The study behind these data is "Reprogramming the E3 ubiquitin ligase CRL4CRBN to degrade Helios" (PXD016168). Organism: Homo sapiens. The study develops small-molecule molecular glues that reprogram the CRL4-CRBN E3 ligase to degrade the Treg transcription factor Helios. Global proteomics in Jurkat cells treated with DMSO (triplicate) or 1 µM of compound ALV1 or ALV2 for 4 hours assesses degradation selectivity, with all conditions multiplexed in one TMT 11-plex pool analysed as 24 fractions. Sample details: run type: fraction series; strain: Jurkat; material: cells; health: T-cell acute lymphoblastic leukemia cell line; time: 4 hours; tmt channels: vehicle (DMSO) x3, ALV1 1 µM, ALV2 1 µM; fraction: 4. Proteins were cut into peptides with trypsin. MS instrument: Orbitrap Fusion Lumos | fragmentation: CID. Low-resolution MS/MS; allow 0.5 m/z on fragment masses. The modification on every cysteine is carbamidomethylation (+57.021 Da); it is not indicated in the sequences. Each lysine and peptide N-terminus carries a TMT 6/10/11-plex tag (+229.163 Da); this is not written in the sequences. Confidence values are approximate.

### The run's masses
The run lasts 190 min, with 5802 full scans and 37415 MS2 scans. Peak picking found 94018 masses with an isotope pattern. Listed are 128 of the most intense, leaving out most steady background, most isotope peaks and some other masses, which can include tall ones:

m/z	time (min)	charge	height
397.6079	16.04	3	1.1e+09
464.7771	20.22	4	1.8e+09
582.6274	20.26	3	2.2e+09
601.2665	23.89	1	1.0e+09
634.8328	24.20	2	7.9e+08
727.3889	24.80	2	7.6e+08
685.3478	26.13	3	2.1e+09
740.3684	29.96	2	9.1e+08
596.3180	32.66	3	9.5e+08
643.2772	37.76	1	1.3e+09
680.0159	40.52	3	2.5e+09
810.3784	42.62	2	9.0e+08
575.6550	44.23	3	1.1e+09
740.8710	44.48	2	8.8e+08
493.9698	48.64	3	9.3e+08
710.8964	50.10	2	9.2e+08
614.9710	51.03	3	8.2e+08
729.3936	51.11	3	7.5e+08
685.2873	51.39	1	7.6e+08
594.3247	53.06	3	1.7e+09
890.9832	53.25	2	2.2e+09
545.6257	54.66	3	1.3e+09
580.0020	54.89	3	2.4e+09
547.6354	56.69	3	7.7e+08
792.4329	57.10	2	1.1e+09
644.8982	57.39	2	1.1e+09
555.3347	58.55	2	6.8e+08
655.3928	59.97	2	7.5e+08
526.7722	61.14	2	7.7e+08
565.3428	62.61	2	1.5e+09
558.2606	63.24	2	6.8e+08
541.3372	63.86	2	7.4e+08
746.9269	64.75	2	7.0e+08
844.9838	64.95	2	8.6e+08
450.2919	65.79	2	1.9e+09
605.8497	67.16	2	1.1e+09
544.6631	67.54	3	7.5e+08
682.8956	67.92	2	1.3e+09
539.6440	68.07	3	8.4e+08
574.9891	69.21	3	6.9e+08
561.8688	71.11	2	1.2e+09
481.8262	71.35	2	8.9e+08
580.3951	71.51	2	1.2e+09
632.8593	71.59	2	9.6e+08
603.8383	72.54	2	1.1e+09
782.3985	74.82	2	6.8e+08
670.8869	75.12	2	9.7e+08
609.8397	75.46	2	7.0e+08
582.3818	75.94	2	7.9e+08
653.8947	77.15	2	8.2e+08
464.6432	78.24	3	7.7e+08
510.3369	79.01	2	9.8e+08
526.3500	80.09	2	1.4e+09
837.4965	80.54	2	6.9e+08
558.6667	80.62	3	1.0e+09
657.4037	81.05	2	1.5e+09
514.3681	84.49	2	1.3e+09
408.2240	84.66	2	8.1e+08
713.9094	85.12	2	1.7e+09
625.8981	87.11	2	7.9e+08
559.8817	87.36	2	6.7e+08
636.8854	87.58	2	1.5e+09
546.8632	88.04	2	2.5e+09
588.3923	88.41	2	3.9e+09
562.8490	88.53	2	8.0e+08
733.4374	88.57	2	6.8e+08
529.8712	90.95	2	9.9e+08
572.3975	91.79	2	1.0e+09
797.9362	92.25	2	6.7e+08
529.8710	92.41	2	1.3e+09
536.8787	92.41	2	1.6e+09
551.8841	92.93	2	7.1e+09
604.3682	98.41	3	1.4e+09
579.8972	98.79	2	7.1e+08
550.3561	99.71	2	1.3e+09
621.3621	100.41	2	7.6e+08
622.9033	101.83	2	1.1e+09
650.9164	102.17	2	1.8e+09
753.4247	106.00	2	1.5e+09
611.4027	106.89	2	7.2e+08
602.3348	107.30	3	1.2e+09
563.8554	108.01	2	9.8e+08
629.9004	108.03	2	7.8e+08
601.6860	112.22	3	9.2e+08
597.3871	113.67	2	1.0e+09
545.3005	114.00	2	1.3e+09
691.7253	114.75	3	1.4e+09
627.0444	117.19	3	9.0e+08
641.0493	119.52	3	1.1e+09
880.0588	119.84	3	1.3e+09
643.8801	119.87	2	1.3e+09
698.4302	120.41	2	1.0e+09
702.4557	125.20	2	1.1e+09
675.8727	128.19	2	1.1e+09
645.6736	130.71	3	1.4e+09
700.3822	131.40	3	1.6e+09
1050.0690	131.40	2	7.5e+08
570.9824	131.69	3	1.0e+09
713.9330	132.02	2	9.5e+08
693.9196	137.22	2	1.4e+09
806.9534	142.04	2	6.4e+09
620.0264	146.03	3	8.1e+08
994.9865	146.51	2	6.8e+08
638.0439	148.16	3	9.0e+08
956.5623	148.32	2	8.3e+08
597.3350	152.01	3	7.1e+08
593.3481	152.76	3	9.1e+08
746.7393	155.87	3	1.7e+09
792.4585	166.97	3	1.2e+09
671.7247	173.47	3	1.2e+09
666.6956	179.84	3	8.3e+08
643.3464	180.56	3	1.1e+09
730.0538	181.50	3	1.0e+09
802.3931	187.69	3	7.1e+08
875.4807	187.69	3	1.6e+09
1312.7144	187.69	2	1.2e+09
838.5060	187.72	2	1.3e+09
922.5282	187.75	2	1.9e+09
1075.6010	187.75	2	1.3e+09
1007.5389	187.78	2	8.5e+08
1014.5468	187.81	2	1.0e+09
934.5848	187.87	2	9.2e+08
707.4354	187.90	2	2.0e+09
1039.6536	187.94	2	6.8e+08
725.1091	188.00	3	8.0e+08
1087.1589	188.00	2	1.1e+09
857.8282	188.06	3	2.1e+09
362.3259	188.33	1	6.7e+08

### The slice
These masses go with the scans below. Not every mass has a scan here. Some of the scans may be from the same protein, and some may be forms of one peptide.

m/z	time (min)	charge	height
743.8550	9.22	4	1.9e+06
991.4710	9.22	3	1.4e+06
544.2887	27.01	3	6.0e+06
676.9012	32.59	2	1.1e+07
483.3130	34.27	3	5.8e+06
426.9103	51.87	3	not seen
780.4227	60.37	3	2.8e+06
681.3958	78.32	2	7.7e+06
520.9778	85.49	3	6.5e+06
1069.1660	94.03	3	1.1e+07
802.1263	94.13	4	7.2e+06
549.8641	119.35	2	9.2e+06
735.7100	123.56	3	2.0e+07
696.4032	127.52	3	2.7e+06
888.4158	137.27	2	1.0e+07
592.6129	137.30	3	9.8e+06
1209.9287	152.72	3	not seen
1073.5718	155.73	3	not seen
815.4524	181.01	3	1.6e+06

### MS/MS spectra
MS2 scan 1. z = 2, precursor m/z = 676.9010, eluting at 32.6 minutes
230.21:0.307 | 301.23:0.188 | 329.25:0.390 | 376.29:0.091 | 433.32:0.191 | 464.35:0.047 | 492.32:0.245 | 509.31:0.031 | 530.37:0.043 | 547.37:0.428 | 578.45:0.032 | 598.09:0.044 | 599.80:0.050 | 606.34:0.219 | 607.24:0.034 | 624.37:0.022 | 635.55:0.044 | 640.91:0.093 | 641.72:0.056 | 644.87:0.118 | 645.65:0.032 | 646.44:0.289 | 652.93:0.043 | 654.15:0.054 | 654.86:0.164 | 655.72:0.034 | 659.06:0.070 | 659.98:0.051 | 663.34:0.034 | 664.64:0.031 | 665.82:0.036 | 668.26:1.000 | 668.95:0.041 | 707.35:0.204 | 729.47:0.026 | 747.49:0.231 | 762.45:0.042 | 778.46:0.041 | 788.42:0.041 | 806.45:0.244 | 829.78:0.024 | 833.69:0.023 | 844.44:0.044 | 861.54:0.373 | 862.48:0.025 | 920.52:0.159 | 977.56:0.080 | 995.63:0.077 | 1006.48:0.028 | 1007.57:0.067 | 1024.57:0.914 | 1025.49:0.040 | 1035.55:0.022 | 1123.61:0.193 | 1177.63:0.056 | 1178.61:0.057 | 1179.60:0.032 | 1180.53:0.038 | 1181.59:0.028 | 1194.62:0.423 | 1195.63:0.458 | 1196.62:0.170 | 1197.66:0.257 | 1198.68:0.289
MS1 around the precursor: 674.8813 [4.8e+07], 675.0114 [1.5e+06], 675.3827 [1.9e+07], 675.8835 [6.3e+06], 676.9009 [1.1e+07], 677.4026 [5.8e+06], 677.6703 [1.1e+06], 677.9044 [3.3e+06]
Labelled peaks:
y1: 376.29
y2: 433.32
y3: 547.37
y4: 646.44
y5: 747.49
y6: 861.54
y7: 1024.57
b1: 329.25
b2: 492.32
b3: 606.34
b4: 707.35
b5: 806.45
b6: 920.52
b7: 977.56
y3-NH3: 530.37
y5-H2O: 729.47
y6-NH3: 844.44
y7-H2O: 1006.48
y7-NH3: 1007.57
b5-H2O: 788.42
a1: 301.23
a2: 464.35
a3: 578.45
a5: 778.46
precursor-H2O^2: 668.26
b3+i: 607.24
y6+i: 862.48
y7+i: 1025.49
Best candidate: VYNTVNGK (firm)
From: WD repeat-containing protein 62 (WDR62, O43379)

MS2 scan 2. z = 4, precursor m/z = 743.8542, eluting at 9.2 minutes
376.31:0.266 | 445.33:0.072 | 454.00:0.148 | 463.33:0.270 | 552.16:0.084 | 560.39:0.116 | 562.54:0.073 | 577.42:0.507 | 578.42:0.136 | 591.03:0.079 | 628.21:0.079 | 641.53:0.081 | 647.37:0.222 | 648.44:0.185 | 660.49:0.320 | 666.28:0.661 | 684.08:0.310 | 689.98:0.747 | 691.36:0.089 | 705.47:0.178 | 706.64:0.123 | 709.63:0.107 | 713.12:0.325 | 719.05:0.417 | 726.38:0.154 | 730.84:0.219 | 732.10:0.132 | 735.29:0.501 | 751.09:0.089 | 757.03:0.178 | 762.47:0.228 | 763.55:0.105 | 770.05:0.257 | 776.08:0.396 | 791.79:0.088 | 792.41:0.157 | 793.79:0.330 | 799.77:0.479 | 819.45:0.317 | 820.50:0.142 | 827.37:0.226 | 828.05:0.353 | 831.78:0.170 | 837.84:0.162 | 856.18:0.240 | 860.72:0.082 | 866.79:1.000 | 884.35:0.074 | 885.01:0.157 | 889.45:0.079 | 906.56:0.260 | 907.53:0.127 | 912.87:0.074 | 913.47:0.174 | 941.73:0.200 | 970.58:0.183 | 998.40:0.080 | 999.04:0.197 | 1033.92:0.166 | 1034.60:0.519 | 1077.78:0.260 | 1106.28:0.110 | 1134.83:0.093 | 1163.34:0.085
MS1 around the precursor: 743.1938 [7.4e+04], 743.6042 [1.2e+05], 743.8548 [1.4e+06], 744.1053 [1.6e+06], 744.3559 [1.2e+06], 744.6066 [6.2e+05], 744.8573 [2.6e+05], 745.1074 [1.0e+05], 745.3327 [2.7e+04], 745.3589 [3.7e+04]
Labelled peaks:
y1: 376.31
y2: 463.33
y3: 577.42
y4: 648.44
y5: 705.47
y6: 762.47
y7: 819.45
y8: 906.56
y8^2: 454.00
y10: 1034.60
y15^2: 660.49
b13^2: 562.54
b14^2: 591.03
b17^2: 691.36
b18^2: 735.29
b20^2: 827.37
b21^2: 856.18
b22^2: 884.35
b23^2: 912.87
b24^2: 941.73
b26^2: 998.40
b27^2: 1033.92
b28^2: 1077.78
b29^2: 1106.28
b30^2: 1134.83
b31^2: 1163.34
y2-H2O: 445.33
y3-NH3: 560.39
y8-NH3: 889.45
y3+i: 578.42
y6+i: 763.55
y7+i: 820.50
y8+i: 907.53
Best candidate: VGGSGGGGHGGGGGGGSSNAGGGGGGASGGGANSK (firm)
From: Transcription factor SOX-4 (SOX4, Q06945)

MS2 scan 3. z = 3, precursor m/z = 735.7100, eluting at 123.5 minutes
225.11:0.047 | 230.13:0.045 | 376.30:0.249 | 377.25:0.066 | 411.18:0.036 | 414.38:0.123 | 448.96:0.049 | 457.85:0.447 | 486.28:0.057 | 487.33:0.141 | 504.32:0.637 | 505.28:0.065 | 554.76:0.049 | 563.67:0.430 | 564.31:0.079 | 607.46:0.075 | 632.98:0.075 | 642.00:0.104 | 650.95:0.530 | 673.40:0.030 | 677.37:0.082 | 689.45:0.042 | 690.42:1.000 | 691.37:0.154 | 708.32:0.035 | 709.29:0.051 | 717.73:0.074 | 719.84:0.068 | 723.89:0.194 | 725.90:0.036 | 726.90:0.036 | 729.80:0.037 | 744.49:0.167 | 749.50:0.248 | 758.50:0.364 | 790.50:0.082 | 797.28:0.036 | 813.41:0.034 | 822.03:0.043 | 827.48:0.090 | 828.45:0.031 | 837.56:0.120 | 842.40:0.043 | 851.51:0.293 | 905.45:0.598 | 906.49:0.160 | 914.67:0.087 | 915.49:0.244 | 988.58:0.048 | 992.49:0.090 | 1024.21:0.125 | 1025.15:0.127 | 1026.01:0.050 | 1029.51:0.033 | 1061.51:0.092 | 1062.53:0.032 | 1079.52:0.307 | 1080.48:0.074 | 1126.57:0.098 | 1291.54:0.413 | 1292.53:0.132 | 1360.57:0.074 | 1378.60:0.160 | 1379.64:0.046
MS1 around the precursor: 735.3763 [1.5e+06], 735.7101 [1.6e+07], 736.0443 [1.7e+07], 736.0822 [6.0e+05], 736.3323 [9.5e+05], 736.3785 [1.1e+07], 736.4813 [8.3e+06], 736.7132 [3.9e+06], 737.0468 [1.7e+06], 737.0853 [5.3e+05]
Labelled peaks:
y1: 376.30
y2: 504.32
y3: 690.42
y4: 827.48
y4^2: 414.38
y5^2: 457.85
y6: 1029.51
y7: 1126.57
y7^2: 563.67
y8^2: 607.46
y9^2: 650.95
y10^2: 708.32
y12^2: 822.03
b1: 377.25
b3: 677.37
b4: 790.50
b5: 905.45
b6: 992.49
b7: 1079.52
b9: 1291.54
b10: 1378.60
b11^2: 758.50
b12^2: 851.51
y2-H2O: 486.28
y2-NH3: 487.33
y3-NH3: 673.40
y7-H2O^2: 554.76
y9-H2O^2: 642.00
b7-H2O: 1061.51
b10-H2O: 1360.57
b11-H2O^2: 749.50
b12-H2O^2: 842.40
precursor-H2O^3: 729.80
y2+i: 505.28
y3+i: 691.37
y4+i: 828.45
b5+i: 906.49
b7+i: 1080.48
b9+i: 1292.53
b10+i: 1379.64
Best candidate: FWNLDSSPDSHWQK (firm)
From: WD repeat-containing protein 62 (WDR62, O43379)

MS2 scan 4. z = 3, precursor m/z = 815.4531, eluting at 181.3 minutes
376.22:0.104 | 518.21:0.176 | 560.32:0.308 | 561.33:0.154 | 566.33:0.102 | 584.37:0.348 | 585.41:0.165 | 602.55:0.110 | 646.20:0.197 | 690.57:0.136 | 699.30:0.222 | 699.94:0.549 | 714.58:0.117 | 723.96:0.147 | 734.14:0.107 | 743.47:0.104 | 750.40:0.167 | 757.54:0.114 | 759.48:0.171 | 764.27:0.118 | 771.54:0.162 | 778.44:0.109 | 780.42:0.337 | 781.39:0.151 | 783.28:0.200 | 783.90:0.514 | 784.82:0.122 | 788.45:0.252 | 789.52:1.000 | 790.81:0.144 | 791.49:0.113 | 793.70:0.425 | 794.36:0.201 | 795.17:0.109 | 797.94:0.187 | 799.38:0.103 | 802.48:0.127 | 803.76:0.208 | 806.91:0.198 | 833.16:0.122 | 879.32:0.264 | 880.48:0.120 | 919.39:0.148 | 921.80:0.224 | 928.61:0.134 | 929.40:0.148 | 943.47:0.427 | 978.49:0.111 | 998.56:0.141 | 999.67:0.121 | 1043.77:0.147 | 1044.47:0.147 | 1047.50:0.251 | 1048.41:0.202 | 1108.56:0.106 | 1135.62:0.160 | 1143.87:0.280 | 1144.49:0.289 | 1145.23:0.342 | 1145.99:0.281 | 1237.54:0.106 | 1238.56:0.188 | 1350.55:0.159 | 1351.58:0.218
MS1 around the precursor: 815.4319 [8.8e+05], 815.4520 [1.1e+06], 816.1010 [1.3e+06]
Labelled peaks:
y1: 376.22
y3: 560.32
y5: 802.48
y12^2: 783.90
y14^2: 921.80
y15^2: 978.49
y16^2: 1043.77
b4: 750.40
b5: 879.32
b14^2: 943.47
y3+i: 561.33
b5+i: 880.48
Best candidate: EMLFEGGPRPWILEPSK (tentative)
From: Nuclear pore membrane glycoprotein 210 (NUP210, Q8TEM1), if the peptide is right

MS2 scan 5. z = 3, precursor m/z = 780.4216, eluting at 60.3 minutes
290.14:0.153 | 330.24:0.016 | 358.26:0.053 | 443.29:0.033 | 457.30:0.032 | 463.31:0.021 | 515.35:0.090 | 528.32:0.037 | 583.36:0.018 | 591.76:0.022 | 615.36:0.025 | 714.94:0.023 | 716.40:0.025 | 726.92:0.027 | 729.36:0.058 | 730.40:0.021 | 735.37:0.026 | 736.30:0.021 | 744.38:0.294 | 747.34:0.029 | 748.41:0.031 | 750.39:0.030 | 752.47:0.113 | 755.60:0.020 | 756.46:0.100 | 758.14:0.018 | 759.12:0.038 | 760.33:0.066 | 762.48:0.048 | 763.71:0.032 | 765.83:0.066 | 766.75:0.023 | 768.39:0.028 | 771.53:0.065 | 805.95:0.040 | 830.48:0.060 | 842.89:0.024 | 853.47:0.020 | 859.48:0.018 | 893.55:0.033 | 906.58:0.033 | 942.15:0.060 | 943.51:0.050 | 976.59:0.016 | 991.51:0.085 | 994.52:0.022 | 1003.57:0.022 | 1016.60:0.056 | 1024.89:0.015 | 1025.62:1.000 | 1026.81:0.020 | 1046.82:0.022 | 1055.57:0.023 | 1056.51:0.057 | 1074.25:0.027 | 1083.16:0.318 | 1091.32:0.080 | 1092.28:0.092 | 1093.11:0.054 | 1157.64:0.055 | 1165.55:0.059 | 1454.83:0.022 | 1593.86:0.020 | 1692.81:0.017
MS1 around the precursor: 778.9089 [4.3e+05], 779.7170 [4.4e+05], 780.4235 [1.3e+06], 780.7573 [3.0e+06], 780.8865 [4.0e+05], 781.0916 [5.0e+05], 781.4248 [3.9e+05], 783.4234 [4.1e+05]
Labelled peaks:
y2: 290.14
y7: 729.36
y8^2: 443.29
y11^2: 591.76
y17^2: 906.58
y18^2: 942.15
y19^2: 991.51
b1: 358.26
b2: 457.30
b3: 528.32
b4: 615.36
b6: 830.48
b7: 943.51
b8: 1056.51
b9: 1157.64
b12: 1454.83
b13^2: 805.95
b18^2: 1025.62
b19^2: 1083.16
y11-NH3: 1165.55
b18-H2O^2: 1016.60
b19-H2O^2: 1074.25
a1: 330.24
y7+i: 730.40
Best candidate: QVASSQLLTPAERPGGLDDR (firm)
From: BCL-6 corepressor-like protein 1 (BCORL1, Q5H9F3)

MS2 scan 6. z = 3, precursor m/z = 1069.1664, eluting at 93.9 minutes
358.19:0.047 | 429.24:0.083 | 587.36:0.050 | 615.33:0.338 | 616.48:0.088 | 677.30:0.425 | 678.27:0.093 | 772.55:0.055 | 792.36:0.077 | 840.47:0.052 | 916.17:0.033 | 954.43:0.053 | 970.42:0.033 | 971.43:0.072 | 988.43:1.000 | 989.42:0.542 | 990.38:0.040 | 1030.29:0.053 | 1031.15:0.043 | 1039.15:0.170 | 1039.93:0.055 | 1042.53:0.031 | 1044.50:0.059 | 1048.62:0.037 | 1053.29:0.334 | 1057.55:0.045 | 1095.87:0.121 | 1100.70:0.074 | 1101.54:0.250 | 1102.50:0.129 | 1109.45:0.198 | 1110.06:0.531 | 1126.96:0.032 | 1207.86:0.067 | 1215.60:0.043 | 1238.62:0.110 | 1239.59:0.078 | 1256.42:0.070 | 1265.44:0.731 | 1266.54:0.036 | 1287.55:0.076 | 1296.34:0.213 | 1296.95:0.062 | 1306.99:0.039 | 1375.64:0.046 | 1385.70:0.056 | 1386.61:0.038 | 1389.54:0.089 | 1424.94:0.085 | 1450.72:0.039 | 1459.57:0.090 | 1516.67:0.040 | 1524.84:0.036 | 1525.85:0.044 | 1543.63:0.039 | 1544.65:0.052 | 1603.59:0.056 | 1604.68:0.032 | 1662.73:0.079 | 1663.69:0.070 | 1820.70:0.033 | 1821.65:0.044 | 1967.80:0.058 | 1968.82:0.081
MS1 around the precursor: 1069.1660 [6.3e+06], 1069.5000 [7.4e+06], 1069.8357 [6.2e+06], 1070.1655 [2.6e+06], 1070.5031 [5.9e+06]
Labelled peaks:
y6: 677.30
y7: 792.36
y9: 988.43
y10: 1101.54
y11: 1238.62
y12: 1385.70
y14: 1543.63
y14^2: 772.55
y17^2: 916.17
y19^2: 1039.15
y21^2: 1126.96
y24^2: 1296.34
y25^2: 1389.54
y26^2: 1424.94
b1: 358.19
b2: 429.24
b3: 615.33
b5: 840.47
b6: 954.43
b9: 1215.60
b10: 1375.64
b13: 1662.73
b15: 1820.70
b16: 1967.80
b17^2: 1053.29
b18^2: 1109.45
b20^2: 1207.86
b21^2: 1265.44
b25^2: 1459.57
y9-H2O: 970.42
y9-NH3: 971.43
a3: 587.36
b3+i: 616.48
y6+i: 678.27
y9+i: 989.42
y10+i: 1102.50
y11+i: 1239.59
y12+i: 1386.61
b13+i: 1663.69
b15+i: 1821.65
b16+i: 1968.82
Best candidate: QAWPQNSSSCGTEGTFHLPVDTGTENR (firm)
From: Protein FAM168A (FAM168A, Q92567)

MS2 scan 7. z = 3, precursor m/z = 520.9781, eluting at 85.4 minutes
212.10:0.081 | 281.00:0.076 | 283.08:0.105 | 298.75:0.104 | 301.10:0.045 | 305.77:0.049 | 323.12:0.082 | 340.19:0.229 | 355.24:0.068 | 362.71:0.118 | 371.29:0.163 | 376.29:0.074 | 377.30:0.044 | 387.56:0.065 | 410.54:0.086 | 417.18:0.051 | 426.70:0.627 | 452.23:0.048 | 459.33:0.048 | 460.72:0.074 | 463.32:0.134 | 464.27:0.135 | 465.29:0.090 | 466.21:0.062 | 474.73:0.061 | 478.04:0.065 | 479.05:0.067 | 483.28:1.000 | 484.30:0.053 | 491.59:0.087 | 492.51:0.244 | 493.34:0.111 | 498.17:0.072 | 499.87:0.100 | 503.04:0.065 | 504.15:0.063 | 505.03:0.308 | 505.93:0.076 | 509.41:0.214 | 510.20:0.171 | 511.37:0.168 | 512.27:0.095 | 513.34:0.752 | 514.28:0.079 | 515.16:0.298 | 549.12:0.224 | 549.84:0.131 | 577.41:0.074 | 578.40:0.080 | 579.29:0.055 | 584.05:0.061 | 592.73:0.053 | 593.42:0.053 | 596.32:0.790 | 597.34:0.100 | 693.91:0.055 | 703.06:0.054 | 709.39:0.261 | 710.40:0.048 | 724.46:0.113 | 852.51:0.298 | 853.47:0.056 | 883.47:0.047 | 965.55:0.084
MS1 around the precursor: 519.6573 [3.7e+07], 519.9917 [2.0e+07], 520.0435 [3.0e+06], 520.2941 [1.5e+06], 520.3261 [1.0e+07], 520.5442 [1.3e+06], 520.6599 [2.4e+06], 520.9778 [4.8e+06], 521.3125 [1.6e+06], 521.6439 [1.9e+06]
Labelled peaks:
y4: 483.28
y5: 596.32
y5^2: 298.75
y6: 709.39
y6^2: 355.24
b3: 513.34
b5: 724.46
b5^2: 362.71
b6: 852.51
b6^2: 426.70
b7: 965.55
b11^2: 693.91
y5-H2O: 578.40
precursor-H2O^3: 515.16
y4+i: 484.30
b3+i: 514.28
y5+i: 597.34
y6+i: 710.40
b6+i: 853.47
Best candidate: LGLPNQLLGNHR (firm)
From: X-linked retinitis pigmentosa GTPase regulator (RPGR, Q92834)

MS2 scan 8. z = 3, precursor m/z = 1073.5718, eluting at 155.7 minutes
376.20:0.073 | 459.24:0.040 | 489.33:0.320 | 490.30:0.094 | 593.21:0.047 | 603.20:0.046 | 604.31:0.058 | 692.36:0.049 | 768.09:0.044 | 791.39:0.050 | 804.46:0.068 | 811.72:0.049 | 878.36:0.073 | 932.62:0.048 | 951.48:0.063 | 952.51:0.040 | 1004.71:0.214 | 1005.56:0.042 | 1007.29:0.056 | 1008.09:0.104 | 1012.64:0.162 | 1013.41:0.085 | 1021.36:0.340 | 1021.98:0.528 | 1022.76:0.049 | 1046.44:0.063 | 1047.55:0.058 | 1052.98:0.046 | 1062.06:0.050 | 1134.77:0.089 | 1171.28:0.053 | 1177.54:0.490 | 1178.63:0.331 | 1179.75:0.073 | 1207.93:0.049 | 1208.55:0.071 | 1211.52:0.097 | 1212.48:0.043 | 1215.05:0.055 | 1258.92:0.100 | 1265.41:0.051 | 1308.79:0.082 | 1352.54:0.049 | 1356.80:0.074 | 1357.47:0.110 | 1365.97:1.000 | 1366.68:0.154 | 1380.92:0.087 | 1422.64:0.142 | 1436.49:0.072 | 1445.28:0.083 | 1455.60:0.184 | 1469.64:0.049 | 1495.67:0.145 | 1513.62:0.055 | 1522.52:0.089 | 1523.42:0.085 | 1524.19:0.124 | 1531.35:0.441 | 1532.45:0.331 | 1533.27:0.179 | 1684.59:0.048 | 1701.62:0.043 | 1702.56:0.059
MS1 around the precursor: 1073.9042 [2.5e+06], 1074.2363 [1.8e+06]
Labelled peaks:
y1: 376.20
y2: 489.33
y3: 604.31
y5: 804.46
y6: 951.48
y8: 1177.54
y9^2: 768.09
y10^2: 811.72
y12^2: 932.62
y14^2: 1004.71
y16^2: 1171.28
y18^2: 1265.41
y19^2: 1308.79
y21^2: 1380.92
b2: 459.24
b4: 603.20
b6: 791.39
b7: 878.36
b9: 1211.52
b12: 1469.64
b14: 1684.59
b15^2: 1021.98
b17^2: 1134.77
b18^2: 1207.93
b19^2: 1258.92
b21^2: 1365.97
b22^2: 1422.64
b8-H2O: 1046.44
b15-H2O^2: 1012.64
b21-H2O^2: 1356.80
y2+i: 490.30
y6+i: 952.51
y8+i: 1178.63
b9+i: 1212.48
Best candidate: TQGSSTSWFGSNQSKPEFTVDLK (firm)
From: Rho GTPase-activating protein 12 (ARHGAP12, Q8IWW6)

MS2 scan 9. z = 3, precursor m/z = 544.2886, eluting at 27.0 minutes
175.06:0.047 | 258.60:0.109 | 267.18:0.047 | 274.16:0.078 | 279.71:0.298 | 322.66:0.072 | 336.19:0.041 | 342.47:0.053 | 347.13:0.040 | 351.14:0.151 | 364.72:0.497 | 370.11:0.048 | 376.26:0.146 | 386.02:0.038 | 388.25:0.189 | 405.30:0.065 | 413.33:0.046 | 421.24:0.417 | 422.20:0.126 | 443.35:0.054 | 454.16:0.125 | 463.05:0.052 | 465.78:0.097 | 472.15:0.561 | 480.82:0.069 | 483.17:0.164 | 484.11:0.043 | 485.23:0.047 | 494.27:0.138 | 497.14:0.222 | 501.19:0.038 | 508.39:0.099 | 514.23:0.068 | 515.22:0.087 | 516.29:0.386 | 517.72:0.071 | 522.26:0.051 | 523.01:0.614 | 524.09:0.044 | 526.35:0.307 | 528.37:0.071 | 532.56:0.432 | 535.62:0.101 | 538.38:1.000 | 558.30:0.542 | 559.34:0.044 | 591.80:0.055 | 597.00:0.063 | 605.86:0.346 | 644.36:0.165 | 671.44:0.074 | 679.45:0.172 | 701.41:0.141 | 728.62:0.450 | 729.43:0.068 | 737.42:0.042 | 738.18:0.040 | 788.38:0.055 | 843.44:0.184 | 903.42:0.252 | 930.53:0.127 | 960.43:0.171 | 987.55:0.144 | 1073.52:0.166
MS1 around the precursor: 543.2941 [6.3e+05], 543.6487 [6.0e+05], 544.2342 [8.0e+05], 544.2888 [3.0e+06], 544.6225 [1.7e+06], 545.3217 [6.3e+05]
Labelled peaks:
y1: 175.06
y2: 274.16
y3: 421.24
y4: 558.30
y4^2: 279.71
y5: 671.44
y5^2: 336.19
y6^2: 364.72
y7: 843.44
y8: 930.53
y8^2: 465.78
y9: 987.55
y9^2: 494.27
b2: 388.25
b3: 516.29
b3^2: 258.60
b4: 644.36
b5: 701.41
b5^2: 351.14
b6: 788.38
b7: 903.42
b8: 960.43
b8^2: 480.82
b9: 1073.52
b10^2: 605.86
b11^2: 679.45
y7-H2O^2: 413.33
y9-H2O^2: 485.23
b7-H2O^2: 443.35
b9-H2O^2: 528.37
precursor-H2O^3: 538.38
y4+i: 559.34
Best candidate: SAQQGSDGLHFVR (firm)
From: WD repeat-containing protein 62 (WDR62, O43379)

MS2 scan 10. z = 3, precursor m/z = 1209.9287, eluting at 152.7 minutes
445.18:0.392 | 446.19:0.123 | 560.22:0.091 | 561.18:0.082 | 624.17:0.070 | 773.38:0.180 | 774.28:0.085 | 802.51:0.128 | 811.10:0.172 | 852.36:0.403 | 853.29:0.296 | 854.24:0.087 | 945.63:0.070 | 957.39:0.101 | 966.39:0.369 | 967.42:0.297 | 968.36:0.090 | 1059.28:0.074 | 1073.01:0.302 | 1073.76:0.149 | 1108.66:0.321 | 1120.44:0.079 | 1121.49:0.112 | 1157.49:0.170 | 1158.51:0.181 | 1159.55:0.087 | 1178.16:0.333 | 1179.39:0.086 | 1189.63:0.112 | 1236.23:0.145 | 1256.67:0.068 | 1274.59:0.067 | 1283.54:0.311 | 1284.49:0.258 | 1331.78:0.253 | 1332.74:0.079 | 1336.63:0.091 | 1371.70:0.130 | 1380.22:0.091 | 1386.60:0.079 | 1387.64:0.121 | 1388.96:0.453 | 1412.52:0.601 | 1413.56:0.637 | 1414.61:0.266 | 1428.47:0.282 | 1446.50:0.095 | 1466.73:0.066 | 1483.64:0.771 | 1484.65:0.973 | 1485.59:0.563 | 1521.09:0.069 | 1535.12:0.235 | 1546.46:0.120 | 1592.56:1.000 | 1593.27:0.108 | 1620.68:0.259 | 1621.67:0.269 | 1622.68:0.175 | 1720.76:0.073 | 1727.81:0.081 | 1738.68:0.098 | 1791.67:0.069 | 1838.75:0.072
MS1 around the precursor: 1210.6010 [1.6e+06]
Labelled peaks: nothing assigned
Best candidate: not identified

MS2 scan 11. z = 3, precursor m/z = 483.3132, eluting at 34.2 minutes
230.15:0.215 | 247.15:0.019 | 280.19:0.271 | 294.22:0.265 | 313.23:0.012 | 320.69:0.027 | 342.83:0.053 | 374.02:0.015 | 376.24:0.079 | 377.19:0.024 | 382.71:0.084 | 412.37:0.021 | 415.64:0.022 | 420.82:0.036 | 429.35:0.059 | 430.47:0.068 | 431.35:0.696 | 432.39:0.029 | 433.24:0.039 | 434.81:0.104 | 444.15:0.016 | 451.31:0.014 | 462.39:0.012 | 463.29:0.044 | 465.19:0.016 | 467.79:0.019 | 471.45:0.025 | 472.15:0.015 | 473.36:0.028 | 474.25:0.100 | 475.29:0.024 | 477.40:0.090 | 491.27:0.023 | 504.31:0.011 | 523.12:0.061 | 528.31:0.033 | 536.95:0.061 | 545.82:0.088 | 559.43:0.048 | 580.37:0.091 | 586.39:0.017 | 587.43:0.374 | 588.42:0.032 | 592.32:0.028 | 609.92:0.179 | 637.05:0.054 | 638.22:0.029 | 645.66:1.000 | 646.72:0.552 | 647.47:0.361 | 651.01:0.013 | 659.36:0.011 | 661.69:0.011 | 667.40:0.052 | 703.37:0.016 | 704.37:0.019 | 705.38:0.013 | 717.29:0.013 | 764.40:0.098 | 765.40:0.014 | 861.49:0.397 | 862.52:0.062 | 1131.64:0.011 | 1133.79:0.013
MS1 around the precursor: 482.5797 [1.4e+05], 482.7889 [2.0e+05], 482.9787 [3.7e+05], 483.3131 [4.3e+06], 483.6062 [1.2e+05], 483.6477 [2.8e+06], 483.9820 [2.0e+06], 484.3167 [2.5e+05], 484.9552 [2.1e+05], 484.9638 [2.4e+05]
Labelled peaks:
y1: 376.24
y3: 580.37
y5: 764.40
y5^2: 382.71
y6: 861.49
y6^2: 431.35
b1: 587.43
b1^2: 294.22
b2^2: 342.83
b4^2: 434.81
b5^2: 463.29
b6^2: 536.95
a1: 559.43
precursor-H2O^3: 477.40
y1+i: 377.19
b1+i: 588.42
y5+i: 765.40
y6+i: 862.52
Best candidate: KPPSGFK (firm)
From: Death-inducer obliterator 1 (DIDO1, Q9BTC0) (or a close relative)

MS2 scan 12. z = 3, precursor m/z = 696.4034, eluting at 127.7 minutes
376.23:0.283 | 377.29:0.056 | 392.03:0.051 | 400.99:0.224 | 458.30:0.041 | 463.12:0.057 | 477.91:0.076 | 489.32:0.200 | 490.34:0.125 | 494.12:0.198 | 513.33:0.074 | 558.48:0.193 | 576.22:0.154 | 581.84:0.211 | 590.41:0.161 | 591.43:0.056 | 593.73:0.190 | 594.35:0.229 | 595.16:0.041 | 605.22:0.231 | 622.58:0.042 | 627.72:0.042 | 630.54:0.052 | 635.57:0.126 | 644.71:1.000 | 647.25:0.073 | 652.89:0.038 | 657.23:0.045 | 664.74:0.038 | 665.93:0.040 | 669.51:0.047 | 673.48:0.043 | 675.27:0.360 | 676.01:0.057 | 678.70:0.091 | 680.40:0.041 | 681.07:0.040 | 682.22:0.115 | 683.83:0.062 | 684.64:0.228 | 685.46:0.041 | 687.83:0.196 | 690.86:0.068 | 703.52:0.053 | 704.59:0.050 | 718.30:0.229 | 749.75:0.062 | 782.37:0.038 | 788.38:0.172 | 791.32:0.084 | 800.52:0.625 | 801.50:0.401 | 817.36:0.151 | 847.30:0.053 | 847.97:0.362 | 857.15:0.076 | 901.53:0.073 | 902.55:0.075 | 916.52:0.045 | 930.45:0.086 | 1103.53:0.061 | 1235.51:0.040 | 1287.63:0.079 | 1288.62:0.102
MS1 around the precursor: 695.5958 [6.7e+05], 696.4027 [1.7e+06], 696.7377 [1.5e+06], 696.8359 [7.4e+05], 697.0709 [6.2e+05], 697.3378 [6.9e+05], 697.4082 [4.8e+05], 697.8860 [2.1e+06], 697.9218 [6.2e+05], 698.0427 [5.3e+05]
Labelled peaks:
y1: 376.23
y2: 489.32
y3: 590.41
y4: 703.52
y5: 800.52
y5^2: 400.99
y6: 901.53
y12^2: 788.38
b3: 513.33
b7^2: 494.12
b8^2: 558.48
b9^2: 593.73
b10: 1287.63
b10^2: 644.71
b10-H2O^2: 635.57
y1+i: 377.29
y3+i: 591.43
y5+i: 801.50
Best candidate: LAVNCQAEATPLTLK (firm)
From: Uncharacterized protein C2orf42 (C2orf42, Q9NWW7)

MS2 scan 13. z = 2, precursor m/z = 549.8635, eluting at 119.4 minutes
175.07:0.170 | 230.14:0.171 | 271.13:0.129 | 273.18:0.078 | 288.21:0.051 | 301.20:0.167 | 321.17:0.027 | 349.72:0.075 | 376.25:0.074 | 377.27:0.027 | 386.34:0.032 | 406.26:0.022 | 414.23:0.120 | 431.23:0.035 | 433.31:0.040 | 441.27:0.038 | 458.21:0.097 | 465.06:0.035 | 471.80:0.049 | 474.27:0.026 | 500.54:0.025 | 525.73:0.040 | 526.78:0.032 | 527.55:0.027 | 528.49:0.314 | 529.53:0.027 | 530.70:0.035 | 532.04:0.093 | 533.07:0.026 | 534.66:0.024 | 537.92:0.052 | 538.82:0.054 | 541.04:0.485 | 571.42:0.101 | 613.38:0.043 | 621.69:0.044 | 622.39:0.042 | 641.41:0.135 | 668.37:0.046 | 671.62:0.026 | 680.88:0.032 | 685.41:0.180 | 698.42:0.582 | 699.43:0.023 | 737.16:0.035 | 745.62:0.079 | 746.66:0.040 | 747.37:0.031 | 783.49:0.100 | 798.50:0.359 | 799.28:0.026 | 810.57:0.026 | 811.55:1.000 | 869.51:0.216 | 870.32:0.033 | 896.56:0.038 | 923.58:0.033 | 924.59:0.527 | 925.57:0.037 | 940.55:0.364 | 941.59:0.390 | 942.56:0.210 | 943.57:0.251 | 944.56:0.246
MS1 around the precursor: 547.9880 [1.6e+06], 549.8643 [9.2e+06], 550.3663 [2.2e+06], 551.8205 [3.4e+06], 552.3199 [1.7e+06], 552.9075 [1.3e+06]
Labelled peaks:
y1: 175.07
y2: 288.21
y4: 458.21
y4^2: 230.14
y5: 571.42
y6: 685.41
y7: 798.50
b1: 301.20
b2: 414.23
b3: 528.49
b4: 641.41
b5: 698.42
b6: 811.55
b7: 924.59
y2-NH3: 271.13
y4-NH3: 441.27
y6-NH3: 668.37
a1: 273.18
a2: 386.34
a4: 613.38
a6: 783.49
a7: 896.56
precursor-H2O^2: 541.04
b3+i: 529.53
b5+i: 699.43
b7+i: 925.57
Best candidate: ALNLGILR (firm)
From: Intermembrane lipid transfer protein VPS13B (VPS13B, Q7Z7G8)

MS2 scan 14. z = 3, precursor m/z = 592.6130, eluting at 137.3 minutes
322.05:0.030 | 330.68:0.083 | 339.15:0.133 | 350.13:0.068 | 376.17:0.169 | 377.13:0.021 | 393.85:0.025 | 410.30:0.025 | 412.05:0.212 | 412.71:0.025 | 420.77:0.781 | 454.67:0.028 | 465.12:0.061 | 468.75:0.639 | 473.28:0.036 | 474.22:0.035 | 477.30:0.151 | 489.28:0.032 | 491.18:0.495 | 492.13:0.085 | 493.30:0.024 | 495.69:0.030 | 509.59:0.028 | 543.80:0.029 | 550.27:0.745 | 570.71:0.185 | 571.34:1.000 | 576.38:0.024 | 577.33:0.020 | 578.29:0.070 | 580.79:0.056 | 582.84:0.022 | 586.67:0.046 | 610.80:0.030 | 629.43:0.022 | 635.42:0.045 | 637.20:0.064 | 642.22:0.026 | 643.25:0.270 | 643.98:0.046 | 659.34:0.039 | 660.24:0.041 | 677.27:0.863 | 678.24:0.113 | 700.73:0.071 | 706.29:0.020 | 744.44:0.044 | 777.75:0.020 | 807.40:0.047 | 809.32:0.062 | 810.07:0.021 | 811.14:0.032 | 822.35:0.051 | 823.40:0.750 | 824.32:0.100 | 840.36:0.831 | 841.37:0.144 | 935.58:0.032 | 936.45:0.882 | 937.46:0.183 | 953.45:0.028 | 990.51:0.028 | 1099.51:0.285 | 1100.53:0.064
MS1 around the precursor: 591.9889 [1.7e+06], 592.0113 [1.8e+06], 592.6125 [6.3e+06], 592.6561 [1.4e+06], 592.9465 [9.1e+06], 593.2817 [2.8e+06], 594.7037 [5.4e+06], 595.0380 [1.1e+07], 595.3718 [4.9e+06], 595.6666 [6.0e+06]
Labelled peaks:
y3: 376.17
y4: 491.18
y5: 677.27
y5^2: 339.15
y6: 840.36
y6^2: 420.77
y7: 953.45
y7^2: 477.30
y8^2: 570.71
b3: 637.20
b4: 823.40
b5: 936.45
b5^2: 468.75
b6: 1099.51
b6^2: 550.27
b7^2: 643.25
b9^2: 744.44
y4-H2O: 473.28
y6-H2O: 822.35
y3+i: 377.13
y4+i: 492.13
y5+i: 678.24
b4+i: 824.32
y6+i: 841.37
b5+i: 937.46
b6+i: 1100.53
Best candidate: YDEWIYWDSNR (firm)
From: PHD finger protein 20-like protein 1 (PHF20L1, A8MW92)

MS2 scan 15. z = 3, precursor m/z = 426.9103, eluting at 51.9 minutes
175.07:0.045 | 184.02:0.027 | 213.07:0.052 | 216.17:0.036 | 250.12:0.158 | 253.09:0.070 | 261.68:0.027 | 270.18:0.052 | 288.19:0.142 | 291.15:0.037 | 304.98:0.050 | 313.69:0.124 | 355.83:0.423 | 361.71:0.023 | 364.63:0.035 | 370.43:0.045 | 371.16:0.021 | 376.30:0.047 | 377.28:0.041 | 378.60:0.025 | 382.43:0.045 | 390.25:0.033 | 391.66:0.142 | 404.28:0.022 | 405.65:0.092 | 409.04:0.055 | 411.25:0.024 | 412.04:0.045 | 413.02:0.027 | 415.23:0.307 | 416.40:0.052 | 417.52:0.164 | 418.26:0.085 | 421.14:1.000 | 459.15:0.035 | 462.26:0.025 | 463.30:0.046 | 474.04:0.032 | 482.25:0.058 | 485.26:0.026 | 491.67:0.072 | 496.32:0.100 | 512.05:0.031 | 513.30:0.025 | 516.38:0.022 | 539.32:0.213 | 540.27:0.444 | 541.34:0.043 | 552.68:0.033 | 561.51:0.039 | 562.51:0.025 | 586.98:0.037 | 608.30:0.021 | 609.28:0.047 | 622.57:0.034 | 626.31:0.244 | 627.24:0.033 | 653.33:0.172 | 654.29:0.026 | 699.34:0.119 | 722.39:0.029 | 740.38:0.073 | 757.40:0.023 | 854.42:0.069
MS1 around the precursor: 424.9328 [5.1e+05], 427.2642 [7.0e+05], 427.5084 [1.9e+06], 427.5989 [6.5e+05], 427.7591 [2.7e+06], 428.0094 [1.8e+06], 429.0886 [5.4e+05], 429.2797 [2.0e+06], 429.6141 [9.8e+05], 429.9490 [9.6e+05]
Labelled peaks:
y1: 175.07
y2: 288.19
y4: 539.32
y5: 626.31
y5^2: 313.69
b2: 540.27
b3: 653.33
b4: 740.38
b5: 854.42
b6^2: 496.32
precursor-H2O^3: 421.14
b2+i: 541.34
y5+i: 627.24
b3+i: 654.29
Best candidate: FYLSNHLR (firm)
From: Zinc finger protein 653 (ZNF653, Q96CK0)

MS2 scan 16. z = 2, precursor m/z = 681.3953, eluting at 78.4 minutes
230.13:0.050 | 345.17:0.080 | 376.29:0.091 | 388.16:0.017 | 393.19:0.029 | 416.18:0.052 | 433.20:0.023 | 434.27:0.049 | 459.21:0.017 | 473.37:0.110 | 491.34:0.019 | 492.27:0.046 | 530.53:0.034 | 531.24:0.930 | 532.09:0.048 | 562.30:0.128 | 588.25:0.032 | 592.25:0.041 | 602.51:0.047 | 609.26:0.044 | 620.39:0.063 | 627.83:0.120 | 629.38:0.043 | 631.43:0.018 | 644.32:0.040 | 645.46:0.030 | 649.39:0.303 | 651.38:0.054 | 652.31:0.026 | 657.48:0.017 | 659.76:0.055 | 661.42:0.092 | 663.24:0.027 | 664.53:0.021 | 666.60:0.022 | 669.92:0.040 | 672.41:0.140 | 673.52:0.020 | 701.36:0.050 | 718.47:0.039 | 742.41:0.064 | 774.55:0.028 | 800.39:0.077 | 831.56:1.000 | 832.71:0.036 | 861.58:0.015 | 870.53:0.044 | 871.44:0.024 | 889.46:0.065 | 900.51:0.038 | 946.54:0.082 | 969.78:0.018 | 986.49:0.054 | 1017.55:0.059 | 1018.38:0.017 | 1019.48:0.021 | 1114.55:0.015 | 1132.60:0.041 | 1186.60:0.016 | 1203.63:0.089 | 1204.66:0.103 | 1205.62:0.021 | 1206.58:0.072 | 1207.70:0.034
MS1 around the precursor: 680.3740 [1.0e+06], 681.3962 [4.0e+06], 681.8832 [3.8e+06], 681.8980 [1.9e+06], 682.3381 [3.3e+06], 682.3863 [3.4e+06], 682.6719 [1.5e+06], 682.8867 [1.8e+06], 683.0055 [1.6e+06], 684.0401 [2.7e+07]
Labelled peaks:
y1: 376.29
y2: 562.30
y3: 661.42
y4: 774.55
y5: 831.56
y6: 946.54
y7: 1017.55
b1: 345.17
b2: 416.18
b3: 531.24
b4: 588.25
b5: 701.36
b6: 800.39
b7: 986.49
y3-NH3: 644.32
precursor-H2O^2: 672.41
b3+i: 532.09
y5+i: 832.71
y7+i: 1018.38
Best candidate: DAN[Deamidated]GIVWK (firm)
From: Integrator complex subunit 7 (INTS7, Q9NVH2)

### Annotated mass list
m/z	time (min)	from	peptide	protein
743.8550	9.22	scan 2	VGGSGGGGHGGGGGGGSSNAGGGGGGASGGGANSK	SOX4
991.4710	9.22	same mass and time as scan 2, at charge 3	VGGSGGGGHGGGGGGGSSNAGGGGGGASGGGANSK	SOX4
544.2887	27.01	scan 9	SAQQGSDGLHFVR	WDR62
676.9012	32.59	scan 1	VYNTVNGK	WDR62
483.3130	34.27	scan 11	KPPSGFK	DIDO1 (or a close relative)
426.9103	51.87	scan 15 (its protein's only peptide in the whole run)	FYLSNHLR	ZNF653 (rests on one peptide)
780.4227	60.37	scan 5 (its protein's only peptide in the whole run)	QVASSQLLTPAERPGGLDDR	BCORL1 (rests on one peptide)
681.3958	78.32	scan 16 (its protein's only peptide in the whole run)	DAN[Deamidated]GIVWK	INTS7 (rests on one peptide)
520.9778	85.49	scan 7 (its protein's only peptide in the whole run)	LGLPNQLLGNHR	RPGR (rests on one peptide)
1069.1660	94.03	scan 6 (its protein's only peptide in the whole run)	QAWPQNSSSCGTEGTFHLPVDTGTENR	FAM168A (rests on one peptide)
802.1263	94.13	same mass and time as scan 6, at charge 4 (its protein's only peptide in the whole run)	QAWPQNSSSCGTEGTFHLPVDTGTENR	FAM168A (rests on one peptide)
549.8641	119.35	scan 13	ALNLGILR	VPS13B
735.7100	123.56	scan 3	FWNLDSSPDSHWQK	WDR62
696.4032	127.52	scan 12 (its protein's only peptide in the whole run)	LAVNCQAEATPLTLK	C2orf42 (rests on one peptide)
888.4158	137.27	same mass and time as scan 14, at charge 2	YDEWIYWDSNR	PHF20L1
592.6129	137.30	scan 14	YDEWIYWDSNR	PHF20L1
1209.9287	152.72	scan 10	unknown	-
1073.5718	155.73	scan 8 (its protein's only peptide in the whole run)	TQGSSTSWFGSNQSKPEFTVDLK	ARHGAP12 (rests on one peptide)
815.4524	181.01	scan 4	EMLFEGGPRPWILEPSK (uncertain)	NUP210, if the peptide is right

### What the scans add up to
- Scans 1, 3 and 9: 3 peptides of WD repeat-containing protein 62 (WDR62, O43379). These scans cover residues 439-452, 609-621 and 654-661 of its 1518 residues.